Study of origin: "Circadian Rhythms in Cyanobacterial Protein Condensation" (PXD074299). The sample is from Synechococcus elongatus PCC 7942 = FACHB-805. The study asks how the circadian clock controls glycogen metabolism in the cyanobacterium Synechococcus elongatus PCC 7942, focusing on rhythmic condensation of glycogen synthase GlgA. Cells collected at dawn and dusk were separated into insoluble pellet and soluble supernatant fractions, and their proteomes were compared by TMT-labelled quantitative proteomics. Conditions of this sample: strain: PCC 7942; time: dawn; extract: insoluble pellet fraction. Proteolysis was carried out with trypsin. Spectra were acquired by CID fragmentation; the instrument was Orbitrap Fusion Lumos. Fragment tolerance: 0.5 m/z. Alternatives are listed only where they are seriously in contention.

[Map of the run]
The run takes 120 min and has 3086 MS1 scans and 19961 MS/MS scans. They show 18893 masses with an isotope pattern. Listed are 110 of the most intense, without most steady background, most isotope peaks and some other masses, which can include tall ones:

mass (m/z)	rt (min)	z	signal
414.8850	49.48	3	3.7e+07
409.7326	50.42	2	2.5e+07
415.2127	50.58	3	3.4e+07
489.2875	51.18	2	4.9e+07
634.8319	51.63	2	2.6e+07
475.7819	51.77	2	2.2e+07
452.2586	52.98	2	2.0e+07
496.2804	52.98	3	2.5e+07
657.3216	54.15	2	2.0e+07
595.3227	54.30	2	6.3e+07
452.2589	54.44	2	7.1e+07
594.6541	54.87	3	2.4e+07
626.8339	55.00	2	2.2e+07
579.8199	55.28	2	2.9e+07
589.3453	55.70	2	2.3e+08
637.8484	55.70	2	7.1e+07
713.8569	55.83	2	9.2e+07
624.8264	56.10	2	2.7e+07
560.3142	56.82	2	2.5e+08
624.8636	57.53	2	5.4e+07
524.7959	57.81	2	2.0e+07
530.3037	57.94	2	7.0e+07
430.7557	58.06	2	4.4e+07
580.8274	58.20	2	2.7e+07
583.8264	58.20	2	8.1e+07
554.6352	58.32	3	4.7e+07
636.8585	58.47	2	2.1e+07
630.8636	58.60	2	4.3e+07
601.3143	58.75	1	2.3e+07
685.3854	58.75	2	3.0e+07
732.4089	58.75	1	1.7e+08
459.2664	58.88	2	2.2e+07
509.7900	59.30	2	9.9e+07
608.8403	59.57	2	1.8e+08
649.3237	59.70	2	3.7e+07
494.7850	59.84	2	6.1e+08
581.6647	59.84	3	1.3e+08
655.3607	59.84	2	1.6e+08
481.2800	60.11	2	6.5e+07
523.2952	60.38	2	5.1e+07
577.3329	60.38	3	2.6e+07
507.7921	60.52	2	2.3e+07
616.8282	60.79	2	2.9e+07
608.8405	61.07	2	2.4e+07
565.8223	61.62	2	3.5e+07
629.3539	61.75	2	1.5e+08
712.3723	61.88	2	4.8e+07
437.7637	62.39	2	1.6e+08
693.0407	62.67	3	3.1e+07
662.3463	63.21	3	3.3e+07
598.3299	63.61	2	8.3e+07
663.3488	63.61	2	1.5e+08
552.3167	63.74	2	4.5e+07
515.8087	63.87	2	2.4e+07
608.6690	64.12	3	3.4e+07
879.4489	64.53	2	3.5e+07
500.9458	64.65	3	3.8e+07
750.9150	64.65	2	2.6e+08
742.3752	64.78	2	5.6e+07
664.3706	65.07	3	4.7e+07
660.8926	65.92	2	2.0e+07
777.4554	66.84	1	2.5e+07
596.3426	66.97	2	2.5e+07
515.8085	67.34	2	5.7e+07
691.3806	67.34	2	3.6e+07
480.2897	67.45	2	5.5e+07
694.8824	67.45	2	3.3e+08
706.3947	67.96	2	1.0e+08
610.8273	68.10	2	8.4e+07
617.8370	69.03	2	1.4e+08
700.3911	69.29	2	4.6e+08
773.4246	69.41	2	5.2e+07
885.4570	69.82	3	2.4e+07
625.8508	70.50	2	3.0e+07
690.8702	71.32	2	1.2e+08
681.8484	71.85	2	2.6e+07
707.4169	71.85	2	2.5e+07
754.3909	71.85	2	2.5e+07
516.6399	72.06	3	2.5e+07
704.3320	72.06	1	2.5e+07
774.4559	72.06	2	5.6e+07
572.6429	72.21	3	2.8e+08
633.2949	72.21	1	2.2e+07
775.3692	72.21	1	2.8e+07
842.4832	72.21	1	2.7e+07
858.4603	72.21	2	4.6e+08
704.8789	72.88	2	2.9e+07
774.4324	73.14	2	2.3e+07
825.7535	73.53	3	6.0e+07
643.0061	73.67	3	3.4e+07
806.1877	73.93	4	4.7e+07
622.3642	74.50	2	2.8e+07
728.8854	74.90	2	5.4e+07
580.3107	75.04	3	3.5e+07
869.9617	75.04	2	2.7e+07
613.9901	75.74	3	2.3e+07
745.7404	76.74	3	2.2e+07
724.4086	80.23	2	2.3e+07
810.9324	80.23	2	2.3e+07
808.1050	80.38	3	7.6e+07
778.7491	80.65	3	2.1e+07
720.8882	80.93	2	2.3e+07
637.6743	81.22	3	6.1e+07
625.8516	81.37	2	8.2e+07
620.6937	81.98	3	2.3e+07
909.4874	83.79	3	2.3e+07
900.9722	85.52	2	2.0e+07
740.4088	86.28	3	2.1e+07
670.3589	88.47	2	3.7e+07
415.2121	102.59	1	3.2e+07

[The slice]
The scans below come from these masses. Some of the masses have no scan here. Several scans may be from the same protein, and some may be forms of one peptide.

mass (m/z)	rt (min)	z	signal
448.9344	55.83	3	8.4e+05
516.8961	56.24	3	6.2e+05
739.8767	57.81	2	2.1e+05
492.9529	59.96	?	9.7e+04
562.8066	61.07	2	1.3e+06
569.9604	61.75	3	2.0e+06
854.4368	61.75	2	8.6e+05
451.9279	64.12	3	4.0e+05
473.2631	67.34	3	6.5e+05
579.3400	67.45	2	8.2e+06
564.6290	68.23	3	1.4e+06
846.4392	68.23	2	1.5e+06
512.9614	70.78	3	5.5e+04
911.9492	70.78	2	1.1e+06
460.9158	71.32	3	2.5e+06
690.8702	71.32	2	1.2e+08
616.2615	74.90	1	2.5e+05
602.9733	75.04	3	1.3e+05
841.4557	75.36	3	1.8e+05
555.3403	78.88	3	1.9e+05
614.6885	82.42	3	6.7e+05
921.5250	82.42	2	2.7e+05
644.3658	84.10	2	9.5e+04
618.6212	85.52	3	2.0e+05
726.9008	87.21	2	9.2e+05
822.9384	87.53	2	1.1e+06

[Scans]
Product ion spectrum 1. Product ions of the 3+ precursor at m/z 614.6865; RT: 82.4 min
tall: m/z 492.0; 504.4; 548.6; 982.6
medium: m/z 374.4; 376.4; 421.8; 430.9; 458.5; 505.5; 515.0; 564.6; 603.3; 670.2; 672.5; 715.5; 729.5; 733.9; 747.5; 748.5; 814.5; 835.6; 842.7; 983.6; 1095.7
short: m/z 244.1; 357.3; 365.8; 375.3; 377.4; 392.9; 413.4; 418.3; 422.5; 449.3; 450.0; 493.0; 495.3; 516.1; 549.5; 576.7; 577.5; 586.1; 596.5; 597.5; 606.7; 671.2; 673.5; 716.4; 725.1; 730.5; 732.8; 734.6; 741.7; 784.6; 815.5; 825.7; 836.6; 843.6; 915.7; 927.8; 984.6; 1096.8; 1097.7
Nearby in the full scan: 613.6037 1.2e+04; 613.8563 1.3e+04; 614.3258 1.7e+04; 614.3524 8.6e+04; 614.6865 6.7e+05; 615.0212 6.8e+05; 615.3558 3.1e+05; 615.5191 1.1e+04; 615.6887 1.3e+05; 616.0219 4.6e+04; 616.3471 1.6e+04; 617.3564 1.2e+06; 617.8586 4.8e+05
Candidates:
1) (tmt)-SEIIYFLN(deam)QQK(tmt) (favoured)
2) (tmt)-SEIIYFLNQ(deam)QK(tmt) (outside chance)
3) (tmt)-SEIIYFLNQQ(deam)K(tmt) (outside chance)
The fragments leave the site open.
Fragment annotation under the best match: 374.4 y4++ | 376.4 y1 | 377.4 y1 13C | 418.3 b5++ or a2 | 430.9 y5++ | 492.0 b6++ | 504.4 y2 | 505.5 y2 13C | 548.6 b7++ | 586.1 y7++ | 670.2 b9++ | 672.5 b4 | 673.5 b4 13C | 725.1 b10-H2O++ | 729.5 y4-H2O | 730.5 y4-H2O 13C | 733.9 b10++ | 747.5 y4 | 748.5 y4 13C | 835.6 b5 | 836.6 b5 13C | 982.6 b6 | 983.6 b6 13C | 1095.7 b7 | 1096.8 b7 13C

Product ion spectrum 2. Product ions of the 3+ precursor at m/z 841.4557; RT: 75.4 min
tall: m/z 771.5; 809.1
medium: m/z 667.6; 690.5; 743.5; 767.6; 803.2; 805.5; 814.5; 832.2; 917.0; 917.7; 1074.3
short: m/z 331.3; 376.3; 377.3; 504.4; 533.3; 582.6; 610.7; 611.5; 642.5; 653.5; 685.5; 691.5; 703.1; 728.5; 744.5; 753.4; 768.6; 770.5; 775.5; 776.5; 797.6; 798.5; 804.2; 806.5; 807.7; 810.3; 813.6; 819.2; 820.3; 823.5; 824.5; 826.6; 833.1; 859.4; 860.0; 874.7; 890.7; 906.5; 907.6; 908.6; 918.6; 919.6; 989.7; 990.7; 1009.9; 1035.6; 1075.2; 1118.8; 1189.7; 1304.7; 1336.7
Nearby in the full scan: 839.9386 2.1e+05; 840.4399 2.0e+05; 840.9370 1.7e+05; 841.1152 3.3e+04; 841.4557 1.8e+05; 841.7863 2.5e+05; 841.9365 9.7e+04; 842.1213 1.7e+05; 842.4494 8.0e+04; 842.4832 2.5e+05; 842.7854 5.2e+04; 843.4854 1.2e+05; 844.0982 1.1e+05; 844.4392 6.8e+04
Candidates:
1) (tmt)-VQTNAPGHEGLAEALDWQK(tmt) (secure)
Fragment annotation: 376.3 y1 | 504.4 y2 | 582.6 b9++ | 610.7 b10++ | 667.6 b11++ | 690.5 y3 | 691.5 y3 13C | 703.1 b12++ | 743.5 b5 | 744.5 b5 13C | 767.6 b13++ | 803.2 b14++ | 805.5 y4 | 806.5 y4 13C | 813.6 y12++ | 823.5 b6-NH3 | 890.7 y14++ | 917.0 b16++ or y15-H2O++ | 989.7 y6 | 990.7 y6 13C | 1074.3 b18++ | 1118.8 y7 | 1189.7 y8

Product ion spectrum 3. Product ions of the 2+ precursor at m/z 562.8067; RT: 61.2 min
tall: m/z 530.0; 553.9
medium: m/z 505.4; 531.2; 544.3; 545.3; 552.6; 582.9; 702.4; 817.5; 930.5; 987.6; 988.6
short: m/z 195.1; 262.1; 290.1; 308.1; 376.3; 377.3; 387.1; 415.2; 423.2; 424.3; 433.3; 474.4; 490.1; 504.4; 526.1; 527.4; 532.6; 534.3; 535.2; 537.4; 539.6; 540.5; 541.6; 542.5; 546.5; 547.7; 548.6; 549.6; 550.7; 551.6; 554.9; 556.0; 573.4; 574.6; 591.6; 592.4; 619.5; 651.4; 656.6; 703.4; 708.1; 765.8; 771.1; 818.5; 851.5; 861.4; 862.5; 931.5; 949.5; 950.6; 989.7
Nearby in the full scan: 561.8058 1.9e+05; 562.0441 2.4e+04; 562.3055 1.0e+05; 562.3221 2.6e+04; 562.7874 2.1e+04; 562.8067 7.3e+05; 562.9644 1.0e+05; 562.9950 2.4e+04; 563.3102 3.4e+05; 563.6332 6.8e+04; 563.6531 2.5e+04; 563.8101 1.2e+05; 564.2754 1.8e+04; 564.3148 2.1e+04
Candidates:
1) HGLDEVSLVR (secure)
Fragment annotation: 195.1 b2 | 290.1 b3-H2O | 308.1 b3 | 423.2 b4 | 424.3 b4 13C | 474.4 y4 | 534.3 b5-H2O | 553.9 precursor-H2O++ | 573.4 y5 | 574.6 y5 13C | 651.4 b6 | 702.4 y6 | 703.4 y6 13C | 817.5 y7 | 818.5 y7 13C | 851.5 b8 | 930.5 y8 | 931.5 y8 13C | 950.6 b9 | 987.6 y9 | 988.6 y9 13C

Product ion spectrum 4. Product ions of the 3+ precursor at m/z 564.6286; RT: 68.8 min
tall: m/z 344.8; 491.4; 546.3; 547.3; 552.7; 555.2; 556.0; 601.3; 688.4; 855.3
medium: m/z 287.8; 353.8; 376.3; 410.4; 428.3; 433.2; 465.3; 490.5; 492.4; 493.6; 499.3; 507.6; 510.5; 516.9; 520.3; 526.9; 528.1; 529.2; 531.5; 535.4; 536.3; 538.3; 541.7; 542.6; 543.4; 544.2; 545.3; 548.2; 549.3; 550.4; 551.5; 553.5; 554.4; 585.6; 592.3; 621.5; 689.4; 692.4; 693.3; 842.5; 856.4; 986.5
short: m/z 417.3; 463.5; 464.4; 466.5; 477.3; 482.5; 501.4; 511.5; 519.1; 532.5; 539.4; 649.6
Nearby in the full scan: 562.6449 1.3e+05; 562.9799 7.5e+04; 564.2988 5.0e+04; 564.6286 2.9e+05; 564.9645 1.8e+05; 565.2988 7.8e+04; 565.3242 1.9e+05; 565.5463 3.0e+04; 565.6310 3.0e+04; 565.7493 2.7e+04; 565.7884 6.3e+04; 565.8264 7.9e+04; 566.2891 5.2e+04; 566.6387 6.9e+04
Candidates:
1) (tmt)-EYVAYMNTDK(tmt) (secure)
Fragment annotation: 353.8 y4++ | 376.3 y1 | 428.3 b5++ | 491.4 y2 | 492.4 y2 13C | 536.3 y7++ | 592.3 y3 | 601.3 b8++ | 621.5 b3 | 692.4 b4 | 693.3 b4 13C | 986.5 b6

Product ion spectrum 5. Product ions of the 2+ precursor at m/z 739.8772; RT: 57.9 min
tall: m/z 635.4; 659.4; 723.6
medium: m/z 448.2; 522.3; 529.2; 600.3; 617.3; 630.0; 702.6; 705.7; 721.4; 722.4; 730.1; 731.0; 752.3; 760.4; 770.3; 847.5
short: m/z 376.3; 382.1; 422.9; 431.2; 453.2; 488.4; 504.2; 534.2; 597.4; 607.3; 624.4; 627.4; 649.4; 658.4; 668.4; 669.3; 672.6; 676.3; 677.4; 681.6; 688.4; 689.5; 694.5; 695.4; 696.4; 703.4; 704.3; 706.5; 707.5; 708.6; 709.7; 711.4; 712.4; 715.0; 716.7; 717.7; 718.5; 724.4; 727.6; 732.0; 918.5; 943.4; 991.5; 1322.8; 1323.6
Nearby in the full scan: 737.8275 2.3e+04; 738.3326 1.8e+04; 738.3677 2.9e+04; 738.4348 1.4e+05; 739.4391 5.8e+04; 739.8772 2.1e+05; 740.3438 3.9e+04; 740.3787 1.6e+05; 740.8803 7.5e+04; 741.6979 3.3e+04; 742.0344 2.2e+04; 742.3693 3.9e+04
Candidates:
1) (tmt)-TAGC(cam)ATAEEAIR (uncertain)
Fragment annotation: 431.2 a3 | 488.4 y4 | 600.3 y5-NH3 | 617.3 y5 | 688.4 y6 | 991.5 b8

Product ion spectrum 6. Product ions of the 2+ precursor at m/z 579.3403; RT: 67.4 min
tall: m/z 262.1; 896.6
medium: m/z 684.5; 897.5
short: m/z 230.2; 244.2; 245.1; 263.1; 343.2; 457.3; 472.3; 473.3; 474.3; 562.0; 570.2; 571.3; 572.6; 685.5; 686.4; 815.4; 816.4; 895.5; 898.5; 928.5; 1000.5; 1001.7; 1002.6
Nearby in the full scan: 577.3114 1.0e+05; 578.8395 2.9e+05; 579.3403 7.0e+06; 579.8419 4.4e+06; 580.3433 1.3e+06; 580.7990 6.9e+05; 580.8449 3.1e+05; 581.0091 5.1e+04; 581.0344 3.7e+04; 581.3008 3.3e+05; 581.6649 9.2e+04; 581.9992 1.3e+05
Candidates:
1) (tmt)-LEVIPDSR (secure)
Fragment annotation: 244.2 y2-H2O | 245.1 y2-NH3 | 262.1 y2 | 343.2 b1 | 457.3 y4-NH3 | 472.3 b2 | 473.3 b2 13C | 571.3 b3 | 684.5 b4 | 685.5 b4 13C | 815.4 y7 | 816.4 y7 13C | 896.6 b6 | 897.5 b6 13C

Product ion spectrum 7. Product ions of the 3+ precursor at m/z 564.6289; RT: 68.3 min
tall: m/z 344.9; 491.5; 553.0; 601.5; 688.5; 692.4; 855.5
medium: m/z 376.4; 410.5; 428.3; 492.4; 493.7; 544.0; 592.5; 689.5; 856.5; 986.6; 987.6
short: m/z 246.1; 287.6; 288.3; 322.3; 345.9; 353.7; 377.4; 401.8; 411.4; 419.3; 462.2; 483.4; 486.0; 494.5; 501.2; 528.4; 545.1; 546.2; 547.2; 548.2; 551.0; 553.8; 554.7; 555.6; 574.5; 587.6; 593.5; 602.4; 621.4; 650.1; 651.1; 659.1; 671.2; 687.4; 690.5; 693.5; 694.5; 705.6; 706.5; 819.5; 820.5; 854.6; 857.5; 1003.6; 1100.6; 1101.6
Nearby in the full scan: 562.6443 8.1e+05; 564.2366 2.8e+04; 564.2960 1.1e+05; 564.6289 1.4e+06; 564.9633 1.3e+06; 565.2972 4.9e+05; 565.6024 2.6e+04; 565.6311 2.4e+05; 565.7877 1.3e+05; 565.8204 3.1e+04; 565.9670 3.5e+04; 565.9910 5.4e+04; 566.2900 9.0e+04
Same precursor as scan 4. Shared peaks include scan 4's b4, b5++, b6, b8++, y1, y2, y3 and y4++.
Candidates:
1) (tmt)-EYVAYMNTDK(tmt) (secure)
Fragment annotation: 353.7 y4++ | 376.4 y1 | 377.4 y1 13C | 410.5 y5-H2O++ | 428.3 b5++ | 491.5 y2 | 492.4 y2 13C | 493.7 b6++ | 551.0 b7++ | 574.5 y3-H2O | 592.5 y3 | 601.5 b8++ | 621.4 b3 | 688.5 y4-H2O | 692.4 b4 | 693.5 b4 13C | 706.5 y4 | 819.5 y5-H2O | 855.5 b5 | 856.5 b5 13C | 986.6 b6 | 987.6 b6 13C | 1100.6 b7 | 1101.6 b7 13C

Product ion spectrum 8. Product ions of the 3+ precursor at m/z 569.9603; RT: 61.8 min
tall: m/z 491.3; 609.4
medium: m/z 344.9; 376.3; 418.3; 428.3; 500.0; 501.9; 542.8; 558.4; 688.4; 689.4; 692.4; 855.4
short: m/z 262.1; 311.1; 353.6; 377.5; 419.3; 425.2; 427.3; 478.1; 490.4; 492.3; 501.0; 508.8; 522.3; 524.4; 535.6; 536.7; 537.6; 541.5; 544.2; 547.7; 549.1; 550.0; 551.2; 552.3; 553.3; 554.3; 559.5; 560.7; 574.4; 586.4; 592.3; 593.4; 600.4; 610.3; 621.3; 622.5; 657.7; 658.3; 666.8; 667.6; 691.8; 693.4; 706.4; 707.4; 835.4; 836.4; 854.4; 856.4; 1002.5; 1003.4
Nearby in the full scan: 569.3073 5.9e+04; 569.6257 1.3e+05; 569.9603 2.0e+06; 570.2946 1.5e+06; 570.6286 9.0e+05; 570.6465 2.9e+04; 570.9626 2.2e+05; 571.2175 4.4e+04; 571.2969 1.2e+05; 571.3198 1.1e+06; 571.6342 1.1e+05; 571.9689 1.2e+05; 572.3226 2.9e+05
Against scan 7, this peptide measures about 15.99 Da heavier. Shared peaks include that scan's b3, b4, b5, b5++, y1, y2, y3 and y4. Moved by the same mass, divided by the ion's charge: that scan's b6 to 1002.5, b6++ to 501.9, b8++ to 609.4.
Candidates:
1) (tmt)-EYVAYM(ox)NTDK(tmt) (secure)
Fragment annotation: 376.3 y1 | 377.5 y1 13C | 418.3 y5-H2O++ | 427.3 y5++ | 428.3 b5++ | 491.3 y2 | 492.3 y2 13C | 500.0 y6-H2O++ | 501.9 b6++ | 508.8 y6++ | 522.3 b2 | 574.4 y3-H2O | 592.3 y3 | 609.4 b8++ | 621.3 b3 | 622.5 b3 13C | 688.4 y4-H2O | 692.4 b4 | 693.4 b4 13C | 706.4 y4 | 707.4 y4 13C | 835.4 y5-H2O | 855.4 b5 | 856.4 b5 13C | 1002.5 b6 | 1003.4 b6 13C

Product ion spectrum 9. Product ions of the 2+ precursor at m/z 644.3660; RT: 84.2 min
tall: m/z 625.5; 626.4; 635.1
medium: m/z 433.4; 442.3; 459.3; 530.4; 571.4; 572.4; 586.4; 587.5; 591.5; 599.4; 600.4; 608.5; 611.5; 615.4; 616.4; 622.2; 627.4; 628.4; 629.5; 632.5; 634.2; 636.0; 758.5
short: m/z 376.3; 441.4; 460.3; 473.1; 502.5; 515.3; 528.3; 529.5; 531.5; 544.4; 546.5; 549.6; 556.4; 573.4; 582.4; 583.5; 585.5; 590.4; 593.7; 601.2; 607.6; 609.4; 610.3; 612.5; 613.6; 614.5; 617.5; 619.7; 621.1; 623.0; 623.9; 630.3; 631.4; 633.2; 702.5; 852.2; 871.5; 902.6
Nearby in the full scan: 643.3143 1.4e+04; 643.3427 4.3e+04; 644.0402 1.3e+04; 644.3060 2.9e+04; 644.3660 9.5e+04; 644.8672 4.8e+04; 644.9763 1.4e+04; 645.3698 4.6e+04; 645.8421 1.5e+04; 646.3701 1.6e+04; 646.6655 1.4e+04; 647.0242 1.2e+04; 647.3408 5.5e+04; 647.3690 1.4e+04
Candidates:
1) (tmt)-NWVEILER (probable)
Fragment annotation: 502.5 a2 | 530.4 b2 or y4 | 611.5 b3-H2O | 612.5 b3-H2O 13C | 629.5 b3 | 630.3 b3 13C | 635.1 precursor-H2O++ | 758.5 y6 or b4 | 871.5 b5

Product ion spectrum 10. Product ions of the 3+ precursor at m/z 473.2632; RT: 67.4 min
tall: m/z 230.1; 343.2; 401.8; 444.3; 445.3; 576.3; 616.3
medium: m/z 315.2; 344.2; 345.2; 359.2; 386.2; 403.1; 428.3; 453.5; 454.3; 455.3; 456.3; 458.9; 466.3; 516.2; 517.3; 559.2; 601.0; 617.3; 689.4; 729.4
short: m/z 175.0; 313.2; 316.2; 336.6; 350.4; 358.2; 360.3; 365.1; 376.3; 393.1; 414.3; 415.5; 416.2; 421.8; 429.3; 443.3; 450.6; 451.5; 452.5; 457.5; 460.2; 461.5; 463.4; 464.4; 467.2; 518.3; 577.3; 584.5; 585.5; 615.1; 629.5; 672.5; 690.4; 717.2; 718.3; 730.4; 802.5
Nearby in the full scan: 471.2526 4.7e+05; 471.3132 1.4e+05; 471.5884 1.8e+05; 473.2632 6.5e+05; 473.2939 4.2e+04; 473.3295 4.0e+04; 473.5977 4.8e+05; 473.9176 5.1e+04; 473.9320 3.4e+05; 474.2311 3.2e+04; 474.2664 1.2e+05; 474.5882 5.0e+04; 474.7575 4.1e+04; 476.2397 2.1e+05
Candidates:
1) (ac)-MTLAETLSVRVR (outside chance)
Fragment annotation: 175.0 y1 | 345.2 b6++ | 365.1 y6++ | 401.8 b7++ | 516.2 y9++ | 616.3 y5 | 617.3 y5 13C | 689.4 b6 | 690.4 b6 13C | 729.4 y6 | 730.4 y6 13C | 802.5 b7

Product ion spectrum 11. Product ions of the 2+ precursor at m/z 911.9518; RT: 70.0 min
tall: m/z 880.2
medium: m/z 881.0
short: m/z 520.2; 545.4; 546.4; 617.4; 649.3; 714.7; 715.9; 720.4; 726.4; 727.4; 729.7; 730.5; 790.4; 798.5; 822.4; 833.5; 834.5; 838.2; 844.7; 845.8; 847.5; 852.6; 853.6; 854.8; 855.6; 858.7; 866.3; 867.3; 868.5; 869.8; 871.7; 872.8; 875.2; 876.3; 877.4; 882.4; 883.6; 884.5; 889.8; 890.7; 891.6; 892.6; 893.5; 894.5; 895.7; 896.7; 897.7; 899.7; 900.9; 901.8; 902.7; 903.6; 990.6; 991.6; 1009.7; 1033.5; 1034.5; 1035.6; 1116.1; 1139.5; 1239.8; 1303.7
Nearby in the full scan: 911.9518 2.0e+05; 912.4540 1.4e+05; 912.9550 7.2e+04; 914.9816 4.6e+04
Candidates:
1) (tmt)-AM(ox)LNDSILAEANC(cam)R (probable)
Fragment annotation: 520.2 y4 | 790.4 b5 | 1033.5 y9 | 1034.5 y9 13C

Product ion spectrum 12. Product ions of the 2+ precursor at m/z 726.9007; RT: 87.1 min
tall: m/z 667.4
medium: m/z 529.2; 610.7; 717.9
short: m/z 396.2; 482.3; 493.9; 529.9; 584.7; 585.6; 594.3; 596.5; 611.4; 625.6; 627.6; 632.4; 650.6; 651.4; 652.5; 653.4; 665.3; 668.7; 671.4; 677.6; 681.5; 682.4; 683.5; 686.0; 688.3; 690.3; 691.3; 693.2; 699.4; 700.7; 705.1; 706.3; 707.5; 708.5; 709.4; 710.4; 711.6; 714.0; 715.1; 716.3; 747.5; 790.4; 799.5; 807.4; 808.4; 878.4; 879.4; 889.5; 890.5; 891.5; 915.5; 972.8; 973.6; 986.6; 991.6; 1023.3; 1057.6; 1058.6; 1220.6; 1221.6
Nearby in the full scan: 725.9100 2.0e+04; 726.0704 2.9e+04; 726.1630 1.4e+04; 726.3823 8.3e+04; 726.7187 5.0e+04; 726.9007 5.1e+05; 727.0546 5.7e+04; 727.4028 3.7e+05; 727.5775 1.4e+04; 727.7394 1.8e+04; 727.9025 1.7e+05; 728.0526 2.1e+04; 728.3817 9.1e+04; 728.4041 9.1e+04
Candidates:
1) (tmt)-FLAADPAAAYIT (probable)
Fragment annotation: 632.4 b4 | 706.3 y7 | 717.9 precursor-H2O++ | 747.5 b5 | 986.6 b8 | 1057.6 b9 | 1220.6 b10 | 1221.6 b10 13C

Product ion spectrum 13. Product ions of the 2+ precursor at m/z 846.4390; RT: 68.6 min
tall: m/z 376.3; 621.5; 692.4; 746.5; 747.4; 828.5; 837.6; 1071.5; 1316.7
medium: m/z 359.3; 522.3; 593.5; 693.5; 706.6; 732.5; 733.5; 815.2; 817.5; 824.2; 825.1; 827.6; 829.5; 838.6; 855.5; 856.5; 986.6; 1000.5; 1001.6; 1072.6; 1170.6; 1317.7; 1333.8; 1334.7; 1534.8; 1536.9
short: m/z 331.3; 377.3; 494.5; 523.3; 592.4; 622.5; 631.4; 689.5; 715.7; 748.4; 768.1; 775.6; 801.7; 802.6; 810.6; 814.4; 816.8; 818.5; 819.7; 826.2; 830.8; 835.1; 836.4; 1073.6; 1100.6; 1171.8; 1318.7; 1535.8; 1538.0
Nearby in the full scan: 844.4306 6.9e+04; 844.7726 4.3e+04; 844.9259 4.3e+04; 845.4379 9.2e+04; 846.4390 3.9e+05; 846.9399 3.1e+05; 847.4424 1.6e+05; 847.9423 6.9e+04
Same neutral mass as scan 4, at another charge and at about the same time. Recurring here: scan 4's b3, b4, b6, y1 and y3.
Candidates:
1) (tmt)-EYVAYMNTDK(tmt) (secure)
Fragment annotation: 331.3 a1 | 359.3 b1 | 376.3 y1 | 377.3 y1 13C | 494.5 a2 | 522.3 b2 | 523.3 b2 13C | 592.4 y3 | 593.5 a3 | 621.5 b3 | 622.5 b3 13C | 689.5 y4-NH3 | 692.4 b4 | 693.5 b4 13C | 706.6 y4 | 855.5 b5 | 856.5 b5 13C | 986.6 b6 | 1000.5 y6 | 1001.6 y6 13C | 1071.5 y7 | 1072.6 y7 13C | 1100.6 b7 | 1170.6 y8 | 1316.7 b9 | 1317.7 b9 13C | 1333.8 y9 | 1334.7 y9 13C

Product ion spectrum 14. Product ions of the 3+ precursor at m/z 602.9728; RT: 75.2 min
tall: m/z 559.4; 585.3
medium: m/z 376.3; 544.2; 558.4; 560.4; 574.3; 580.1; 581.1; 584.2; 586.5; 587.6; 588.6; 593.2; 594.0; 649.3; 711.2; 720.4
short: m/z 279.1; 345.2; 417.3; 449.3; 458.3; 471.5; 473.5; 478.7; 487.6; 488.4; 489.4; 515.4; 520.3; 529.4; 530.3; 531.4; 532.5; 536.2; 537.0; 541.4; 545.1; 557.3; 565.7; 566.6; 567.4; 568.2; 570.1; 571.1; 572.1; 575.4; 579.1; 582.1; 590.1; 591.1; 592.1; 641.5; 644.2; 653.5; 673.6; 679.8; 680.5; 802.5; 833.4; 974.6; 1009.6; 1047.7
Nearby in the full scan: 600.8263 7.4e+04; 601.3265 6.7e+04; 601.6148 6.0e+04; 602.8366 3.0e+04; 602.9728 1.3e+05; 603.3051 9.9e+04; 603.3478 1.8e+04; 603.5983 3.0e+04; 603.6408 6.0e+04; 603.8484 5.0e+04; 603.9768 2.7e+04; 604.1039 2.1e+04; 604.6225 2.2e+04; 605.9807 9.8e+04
Candidates:
1) (tmt)-AMLNDSILAEANC(cam)R (probable)
Fragment annotation: 417.3 y7++ | 449.3 y3 | 520.3 y4 | 544.2 b8++ | 571.1 b9-H2O++ | 580.1 b9++ | 641.5 b4-H2O | 649.3 y5 | 720.4 y6 | 833.4 y7 | 974.6 b7

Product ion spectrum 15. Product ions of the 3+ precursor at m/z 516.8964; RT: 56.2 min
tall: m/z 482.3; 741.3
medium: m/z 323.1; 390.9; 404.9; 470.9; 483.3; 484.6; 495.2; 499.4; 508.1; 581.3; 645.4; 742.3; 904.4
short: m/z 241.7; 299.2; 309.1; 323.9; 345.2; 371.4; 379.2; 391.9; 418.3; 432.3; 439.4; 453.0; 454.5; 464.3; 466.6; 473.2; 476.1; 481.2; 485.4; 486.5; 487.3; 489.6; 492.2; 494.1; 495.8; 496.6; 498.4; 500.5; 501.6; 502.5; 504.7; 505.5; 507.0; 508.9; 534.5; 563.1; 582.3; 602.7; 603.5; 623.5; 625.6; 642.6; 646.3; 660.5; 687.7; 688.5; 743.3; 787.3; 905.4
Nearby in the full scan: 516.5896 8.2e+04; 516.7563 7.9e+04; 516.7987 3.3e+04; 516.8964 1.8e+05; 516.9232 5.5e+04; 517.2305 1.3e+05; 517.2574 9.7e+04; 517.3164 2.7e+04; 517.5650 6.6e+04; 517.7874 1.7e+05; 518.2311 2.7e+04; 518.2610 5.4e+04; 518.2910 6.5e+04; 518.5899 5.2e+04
Candidates:
1) (tmt)-N(deam)HYYC(cam)YNER (secure)
Fragment annotation: 241.7 b2++ | 345.2 b1 | 371.4 y5++ | 404.9 b4++ | 418.3 y3 | 453.0 y6++ | 482.3 b2 | 483.3 b2 13C | 534.5 y7++ | 581.3 y4 | 582.3 y4 13C | 623.5 b7++ | 645.4 b3 | 646.3 b3 13C | 687.7 b8++ | 741.3 y5 | 742.3 y5 13C | 904.4 y6 | 905.4 y6 13C

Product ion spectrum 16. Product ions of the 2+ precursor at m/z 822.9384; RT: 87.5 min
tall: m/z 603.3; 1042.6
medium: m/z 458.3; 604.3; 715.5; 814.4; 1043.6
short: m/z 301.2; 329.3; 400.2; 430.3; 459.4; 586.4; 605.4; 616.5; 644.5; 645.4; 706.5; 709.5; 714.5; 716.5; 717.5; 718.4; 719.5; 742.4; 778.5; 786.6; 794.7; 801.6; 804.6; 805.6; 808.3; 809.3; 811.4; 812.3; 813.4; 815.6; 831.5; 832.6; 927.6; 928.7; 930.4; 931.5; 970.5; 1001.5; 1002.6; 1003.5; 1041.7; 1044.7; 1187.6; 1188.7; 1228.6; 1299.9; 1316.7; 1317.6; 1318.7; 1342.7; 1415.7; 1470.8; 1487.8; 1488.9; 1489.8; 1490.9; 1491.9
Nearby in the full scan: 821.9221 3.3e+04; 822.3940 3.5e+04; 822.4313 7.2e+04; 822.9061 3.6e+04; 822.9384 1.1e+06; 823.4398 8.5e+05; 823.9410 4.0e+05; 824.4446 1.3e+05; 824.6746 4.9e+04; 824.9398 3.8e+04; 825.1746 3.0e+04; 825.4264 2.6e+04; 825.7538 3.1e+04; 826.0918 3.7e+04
Candidates:
1) (tmt)-VEWAVLDWNQR (secure)
Fragment annotation: 301.2 a1 | 329.3 b1 | 400.2 y3-NH3 | 430.3 a2 | 458.3 b2 | 459.4 b2 13C | 586.4 y4-NH3 | 603.3 y4 | 604.3 y4 13C | 616.5 a3 | 644.5 b3 | 645.4 b3 13C | 715.5 b4 | 716.5 b4 13C | 718.4 y5 | 719.5 y5 13C | 786.6 a5 | 813.4 y6-H2O | 831.5 y6 | 832.6 y6 13C | 927.6 b6 | 928.7 b6 13C | 1001.5 y8 | 1002.6 y8 13C | 1042.6 b7 | 1043.6 b7 13C | 1187.6 y9 | 1188.7 y9 13C | 1228.6 b8 | 1316.7 y10 | 1317.6 y10 13C | 1342.7 b9 | 1470.8 b10

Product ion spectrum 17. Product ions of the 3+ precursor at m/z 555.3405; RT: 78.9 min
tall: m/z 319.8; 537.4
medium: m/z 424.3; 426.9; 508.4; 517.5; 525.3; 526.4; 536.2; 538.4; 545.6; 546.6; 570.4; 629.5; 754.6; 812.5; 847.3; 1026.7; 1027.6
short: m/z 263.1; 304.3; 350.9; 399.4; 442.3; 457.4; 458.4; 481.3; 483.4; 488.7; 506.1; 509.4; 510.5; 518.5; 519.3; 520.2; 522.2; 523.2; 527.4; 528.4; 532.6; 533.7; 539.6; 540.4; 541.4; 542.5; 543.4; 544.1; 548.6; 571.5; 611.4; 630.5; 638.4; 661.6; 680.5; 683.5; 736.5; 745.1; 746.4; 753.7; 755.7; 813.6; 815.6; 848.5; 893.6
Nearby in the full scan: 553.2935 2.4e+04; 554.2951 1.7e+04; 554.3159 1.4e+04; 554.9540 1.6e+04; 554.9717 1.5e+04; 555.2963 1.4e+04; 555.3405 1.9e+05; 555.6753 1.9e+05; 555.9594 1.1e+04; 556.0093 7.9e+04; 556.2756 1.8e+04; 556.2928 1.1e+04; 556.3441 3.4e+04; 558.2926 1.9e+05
Candidates:
1) (tmt)-IGGILEVDIPRPR (secure)
Fragment annotation: 319.8 y5++ | 426.9 y7++ | 457.4 b3 | 525.3 y4 | 570.4 b4 | 638.4 y5 | 661.6 y12++ | 683.5 b5 | 812.5 b6 | 813.6 b6 13C | 893.6 b7-H2O | 1026.7 b8 | 1027.6 b8 13C

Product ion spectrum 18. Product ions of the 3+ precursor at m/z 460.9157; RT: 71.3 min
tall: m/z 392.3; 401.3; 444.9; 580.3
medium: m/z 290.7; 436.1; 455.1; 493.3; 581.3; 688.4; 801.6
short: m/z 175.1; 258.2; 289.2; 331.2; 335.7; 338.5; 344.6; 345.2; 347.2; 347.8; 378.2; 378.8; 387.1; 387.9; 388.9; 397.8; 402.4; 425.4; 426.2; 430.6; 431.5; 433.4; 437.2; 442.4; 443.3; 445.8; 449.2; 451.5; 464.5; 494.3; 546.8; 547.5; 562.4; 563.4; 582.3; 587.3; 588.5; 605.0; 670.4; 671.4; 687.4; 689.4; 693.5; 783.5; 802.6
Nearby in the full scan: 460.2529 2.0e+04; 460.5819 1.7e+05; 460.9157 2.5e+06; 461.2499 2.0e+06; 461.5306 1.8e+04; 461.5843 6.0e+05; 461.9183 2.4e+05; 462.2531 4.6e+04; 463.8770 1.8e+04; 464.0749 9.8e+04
Candidates:
1) (tmt)-LEDTISGFNR (secure)
Fragment annotation: 289.2 y2 | 290.7 y5++ | 347.2 y6++ | 392.3 b5-H2O++ | 401.3 b5++ | 436.1 b6-H2O++ or y3 | 444.9 b6++ | 493.3 y4 | 494.3 y4 13C | 546.8 b8++ | 580.3 y5 | 581.3 y5 13C | 587.3 b3 | 670.4 b4-H2O | 671.4 b4-H2O 13C | 688.4 b4 | 689.4 b4 13C | 801.6 b5 | 802.6 b5 13C

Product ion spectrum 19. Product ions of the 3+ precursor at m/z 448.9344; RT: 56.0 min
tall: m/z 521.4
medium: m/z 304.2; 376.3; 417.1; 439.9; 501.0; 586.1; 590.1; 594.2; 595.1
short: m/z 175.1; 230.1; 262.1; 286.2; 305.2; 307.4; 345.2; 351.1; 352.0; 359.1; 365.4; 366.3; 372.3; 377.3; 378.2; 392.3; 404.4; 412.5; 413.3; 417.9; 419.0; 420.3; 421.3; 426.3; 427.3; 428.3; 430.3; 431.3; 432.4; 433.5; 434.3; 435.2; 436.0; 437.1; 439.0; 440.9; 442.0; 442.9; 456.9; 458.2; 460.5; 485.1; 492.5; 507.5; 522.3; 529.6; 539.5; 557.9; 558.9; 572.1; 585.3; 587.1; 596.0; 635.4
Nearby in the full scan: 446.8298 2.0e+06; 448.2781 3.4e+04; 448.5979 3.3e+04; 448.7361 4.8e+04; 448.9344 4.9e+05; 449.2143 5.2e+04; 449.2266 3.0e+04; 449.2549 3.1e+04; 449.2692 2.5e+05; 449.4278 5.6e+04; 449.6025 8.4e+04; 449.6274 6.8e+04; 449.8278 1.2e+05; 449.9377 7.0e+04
Candidates:
1) (tmt)-DLPK(tmt)EER (probable)
Fragment annotation: 175.1 y1 | 304.2 y2 | 345.2 b1 | 430.3 a2 | 456.9 b4++ | 458.2 b2 | 501.0 y6++ | 521.4 b5++ | 586.1 b6++

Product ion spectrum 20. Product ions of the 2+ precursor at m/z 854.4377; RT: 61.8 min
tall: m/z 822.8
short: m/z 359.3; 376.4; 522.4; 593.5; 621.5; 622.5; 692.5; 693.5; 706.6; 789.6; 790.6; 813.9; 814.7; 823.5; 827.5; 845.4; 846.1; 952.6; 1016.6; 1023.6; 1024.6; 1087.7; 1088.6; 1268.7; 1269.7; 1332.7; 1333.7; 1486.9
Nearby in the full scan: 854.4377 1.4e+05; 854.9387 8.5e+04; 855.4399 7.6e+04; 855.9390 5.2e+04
The same neutral mass as scan 8, in a different charge state and at about the same time. Shared peaks include scan 8's b2, b3, b4, y1 and y4.
Candidates:
1) (tmt)-EYVAYM(ox)NTDK(tmt) (probable)
Fragment annotation: 376.4 y1 | 522.4 b2 | 593.5 a3 | 621.5 b3 | 622.5 b3 13C | 692.5 b4 | 693.5 b4 13C | 706.6 y4 | 827.5 a5 | 1087.7 y7

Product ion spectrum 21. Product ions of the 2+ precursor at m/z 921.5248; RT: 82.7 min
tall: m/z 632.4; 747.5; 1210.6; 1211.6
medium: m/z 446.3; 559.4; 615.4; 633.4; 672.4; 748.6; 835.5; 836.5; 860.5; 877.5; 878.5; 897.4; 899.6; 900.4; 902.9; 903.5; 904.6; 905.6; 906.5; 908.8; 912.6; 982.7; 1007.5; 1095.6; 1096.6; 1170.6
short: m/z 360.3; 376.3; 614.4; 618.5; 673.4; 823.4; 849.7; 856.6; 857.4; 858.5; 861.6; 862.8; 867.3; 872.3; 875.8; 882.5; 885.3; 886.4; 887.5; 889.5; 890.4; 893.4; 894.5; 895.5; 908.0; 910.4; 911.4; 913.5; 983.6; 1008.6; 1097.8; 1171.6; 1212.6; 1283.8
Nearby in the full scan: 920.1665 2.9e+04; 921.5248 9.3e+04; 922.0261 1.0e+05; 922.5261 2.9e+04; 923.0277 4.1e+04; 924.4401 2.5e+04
Candidates:
1) (tmt)-SEIIYFLN(deam)QQK(tmt) (secure)
Fragment annotation: 376.3 y1 | 446.3 b2 | 559.4 b3 | 614.4 y3-H2O | 615.4 y3-NH3 | 632.4 y3 | 633.4 y3 13C | 672.4 b4 | 673.4 b4 13C | 747.5 y4 | 748.6 y4 13C | 835.5 b5 | 836.5 b5 13C | 860.5 y5 | 861.6 y5 13C | 912.6 precursor-H2O++ | 1007.5 y6 | 1008.6 y6 13C | 1095.6 b7 | 1096.6 b7 13C | 1170.6 y7 | 1171.6 y7 13C | 1210.6 b8 | 1211.6 b8 13C | 1283.8 y8

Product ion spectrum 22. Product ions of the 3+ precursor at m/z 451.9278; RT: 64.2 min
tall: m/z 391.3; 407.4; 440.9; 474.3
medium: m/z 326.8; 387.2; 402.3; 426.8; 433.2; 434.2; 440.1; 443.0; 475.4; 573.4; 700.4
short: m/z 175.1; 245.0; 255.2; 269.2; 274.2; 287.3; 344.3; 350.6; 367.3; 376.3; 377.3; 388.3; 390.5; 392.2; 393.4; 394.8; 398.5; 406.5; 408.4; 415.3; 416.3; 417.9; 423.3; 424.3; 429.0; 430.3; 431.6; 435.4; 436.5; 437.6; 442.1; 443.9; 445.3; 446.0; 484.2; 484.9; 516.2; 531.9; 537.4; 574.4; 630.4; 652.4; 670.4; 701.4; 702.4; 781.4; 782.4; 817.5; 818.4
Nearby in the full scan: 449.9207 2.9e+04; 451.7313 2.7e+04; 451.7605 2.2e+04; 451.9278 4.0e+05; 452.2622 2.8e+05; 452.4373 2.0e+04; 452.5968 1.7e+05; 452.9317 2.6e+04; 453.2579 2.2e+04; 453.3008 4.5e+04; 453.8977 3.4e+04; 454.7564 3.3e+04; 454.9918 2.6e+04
Against scan 3, this peptide measures about 229.16 Da heavier. The peaks in common include scan 3's y4, y5, y6 and y7. Shifted by that mass: that scan's b2 to 424.3, b3 to 537.4, b4 to 652.4.
Candidates:
1) (tmt)-HGLDEVSLVR (secure)
Fragment annotation: 175.1 y1 | 269.2 b3++ | 274.2 y2 | 287.3 y5++ | 326.8 b4++ | 367.3 b1 | 387.2 y3 | 388.3 y3 13C | 391.3 b5++ | 424.3 b2 | 440.9 b6++ | 474.3 y4 | 475.4 y4 13C | 484.2 b7++ | 537.4 b3 | 573.4 y5 | 574.4 y5 13C | 652.4 b4 | 702.4 y6 | 781.4 b5 | 782.4 b5 13C | 817.5 y7 | 818.4 y7 13C

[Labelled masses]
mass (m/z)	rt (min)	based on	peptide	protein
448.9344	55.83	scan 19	(tmt)-DLPK(tmt)EER	cmpC
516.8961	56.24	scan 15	(tmt)-N(deam)HYYC(cam)YNER	DNA gyrase subunit B (Q8GIT7)
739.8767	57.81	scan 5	(tmt)-TAGC(cam)ATAEEAIR (only a guess)	thiG, if the peptide is right
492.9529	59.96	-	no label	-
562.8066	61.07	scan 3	HGLDEVSLVR	cmpC
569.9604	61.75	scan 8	(tmt)-EYVAYM(ox)NTDK(tmt)	DNA gyrase subunit B (Q8GIT7)
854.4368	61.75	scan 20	(tmt)-EYVAYM(ox)NTDK(tmt)	DNA gyrase subunit B (Q8GIT7)
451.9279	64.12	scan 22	(tmt)-HGLDEVSLVR	cmpC
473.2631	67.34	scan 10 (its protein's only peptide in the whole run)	(ac)-MTLAETLSVRVR (only a guess)	Ferredoxin like protein (Q31PU1), if the peptide is right (rests on one peptide)
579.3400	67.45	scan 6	(tmt)-LEVIPDSR	thiG
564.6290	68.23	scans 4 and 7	(tmt)-EYVAYMNTDK(tmt)	DNA gyrase subunit B (Q8GIT7)
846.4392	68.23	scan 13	(tmt)-EYVAYMNTDK(tmt)	DNA gyrase subunit B (Q8GIT7)
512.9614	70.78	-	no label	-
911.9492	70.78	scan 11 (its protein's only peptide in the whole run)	(tmt)-AM(ox)LNDSILAEANC(cam)R	Pentapeptide repeat (Q31QW6) (rests on one peptide)
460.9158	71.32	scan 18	(tmt)-LEDTISGFNR	atpD
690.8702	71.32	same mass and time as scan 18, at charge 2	(tmt)-LEDTISGFNR	atpD
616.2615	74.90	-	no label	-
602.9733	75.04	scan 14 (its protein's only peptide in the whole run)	(tmt)-AMLNDSILAEANC(cam)R	Pentapeptide repeat (Q31QW6) (rests on one peptide)
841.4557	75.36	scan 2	(tmt)-VQTNAPGHEGLAEALDWQK(tmt)	thiG
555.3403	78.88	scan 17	(tmt)-IGGILEVDIPRPR	cmpC
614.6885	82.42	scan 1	(tmt)-SEIIYFLN(deam)QQK(tmt) (site uncertain)	cmpC
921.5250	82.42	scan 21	(tmt)-SEIIYFLN(deam)QQK(tmt)	cmpC
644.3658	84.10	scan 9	(tmt)-NWVEILER	cmpC
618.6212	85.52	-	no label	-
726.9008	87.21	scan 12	(tmt)-FLAADPAAAYIT	3-oxoacyl-[acyl-carrier-protein] reductase (Q31QF3)
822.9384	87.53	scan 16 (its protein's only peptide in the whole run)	(tmt)-VEWAVLDWNQR	N-acetyltransferase domain-containing protein (Q31QI7) (rests on one peptide)

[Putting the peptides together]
- Scans 1, 3, 9, 17, 19, 21 and 22: 5 peptides of Bicarbonate transport ATP-binding protein CmpC (cmpC, Q55107). These scans cover residues 109-115, 220-232, 248-258, 306-315 and 586-593 of its 663 residues.
- Scans 2 and 6: 2 peptides of Thiazole synthase (thiG, Q31QR1). These scans cover residues 65-83 and 123-130 of its 286 residues. Scan 5 may belong here too.
- Scans 4, 7, 8, 13, 15 and 20: 2 peptides of DNA gyrase subunit B (SEB0035, Q8GIT7). These scans cover residues 231-240 and 550-558 of its 645 residues.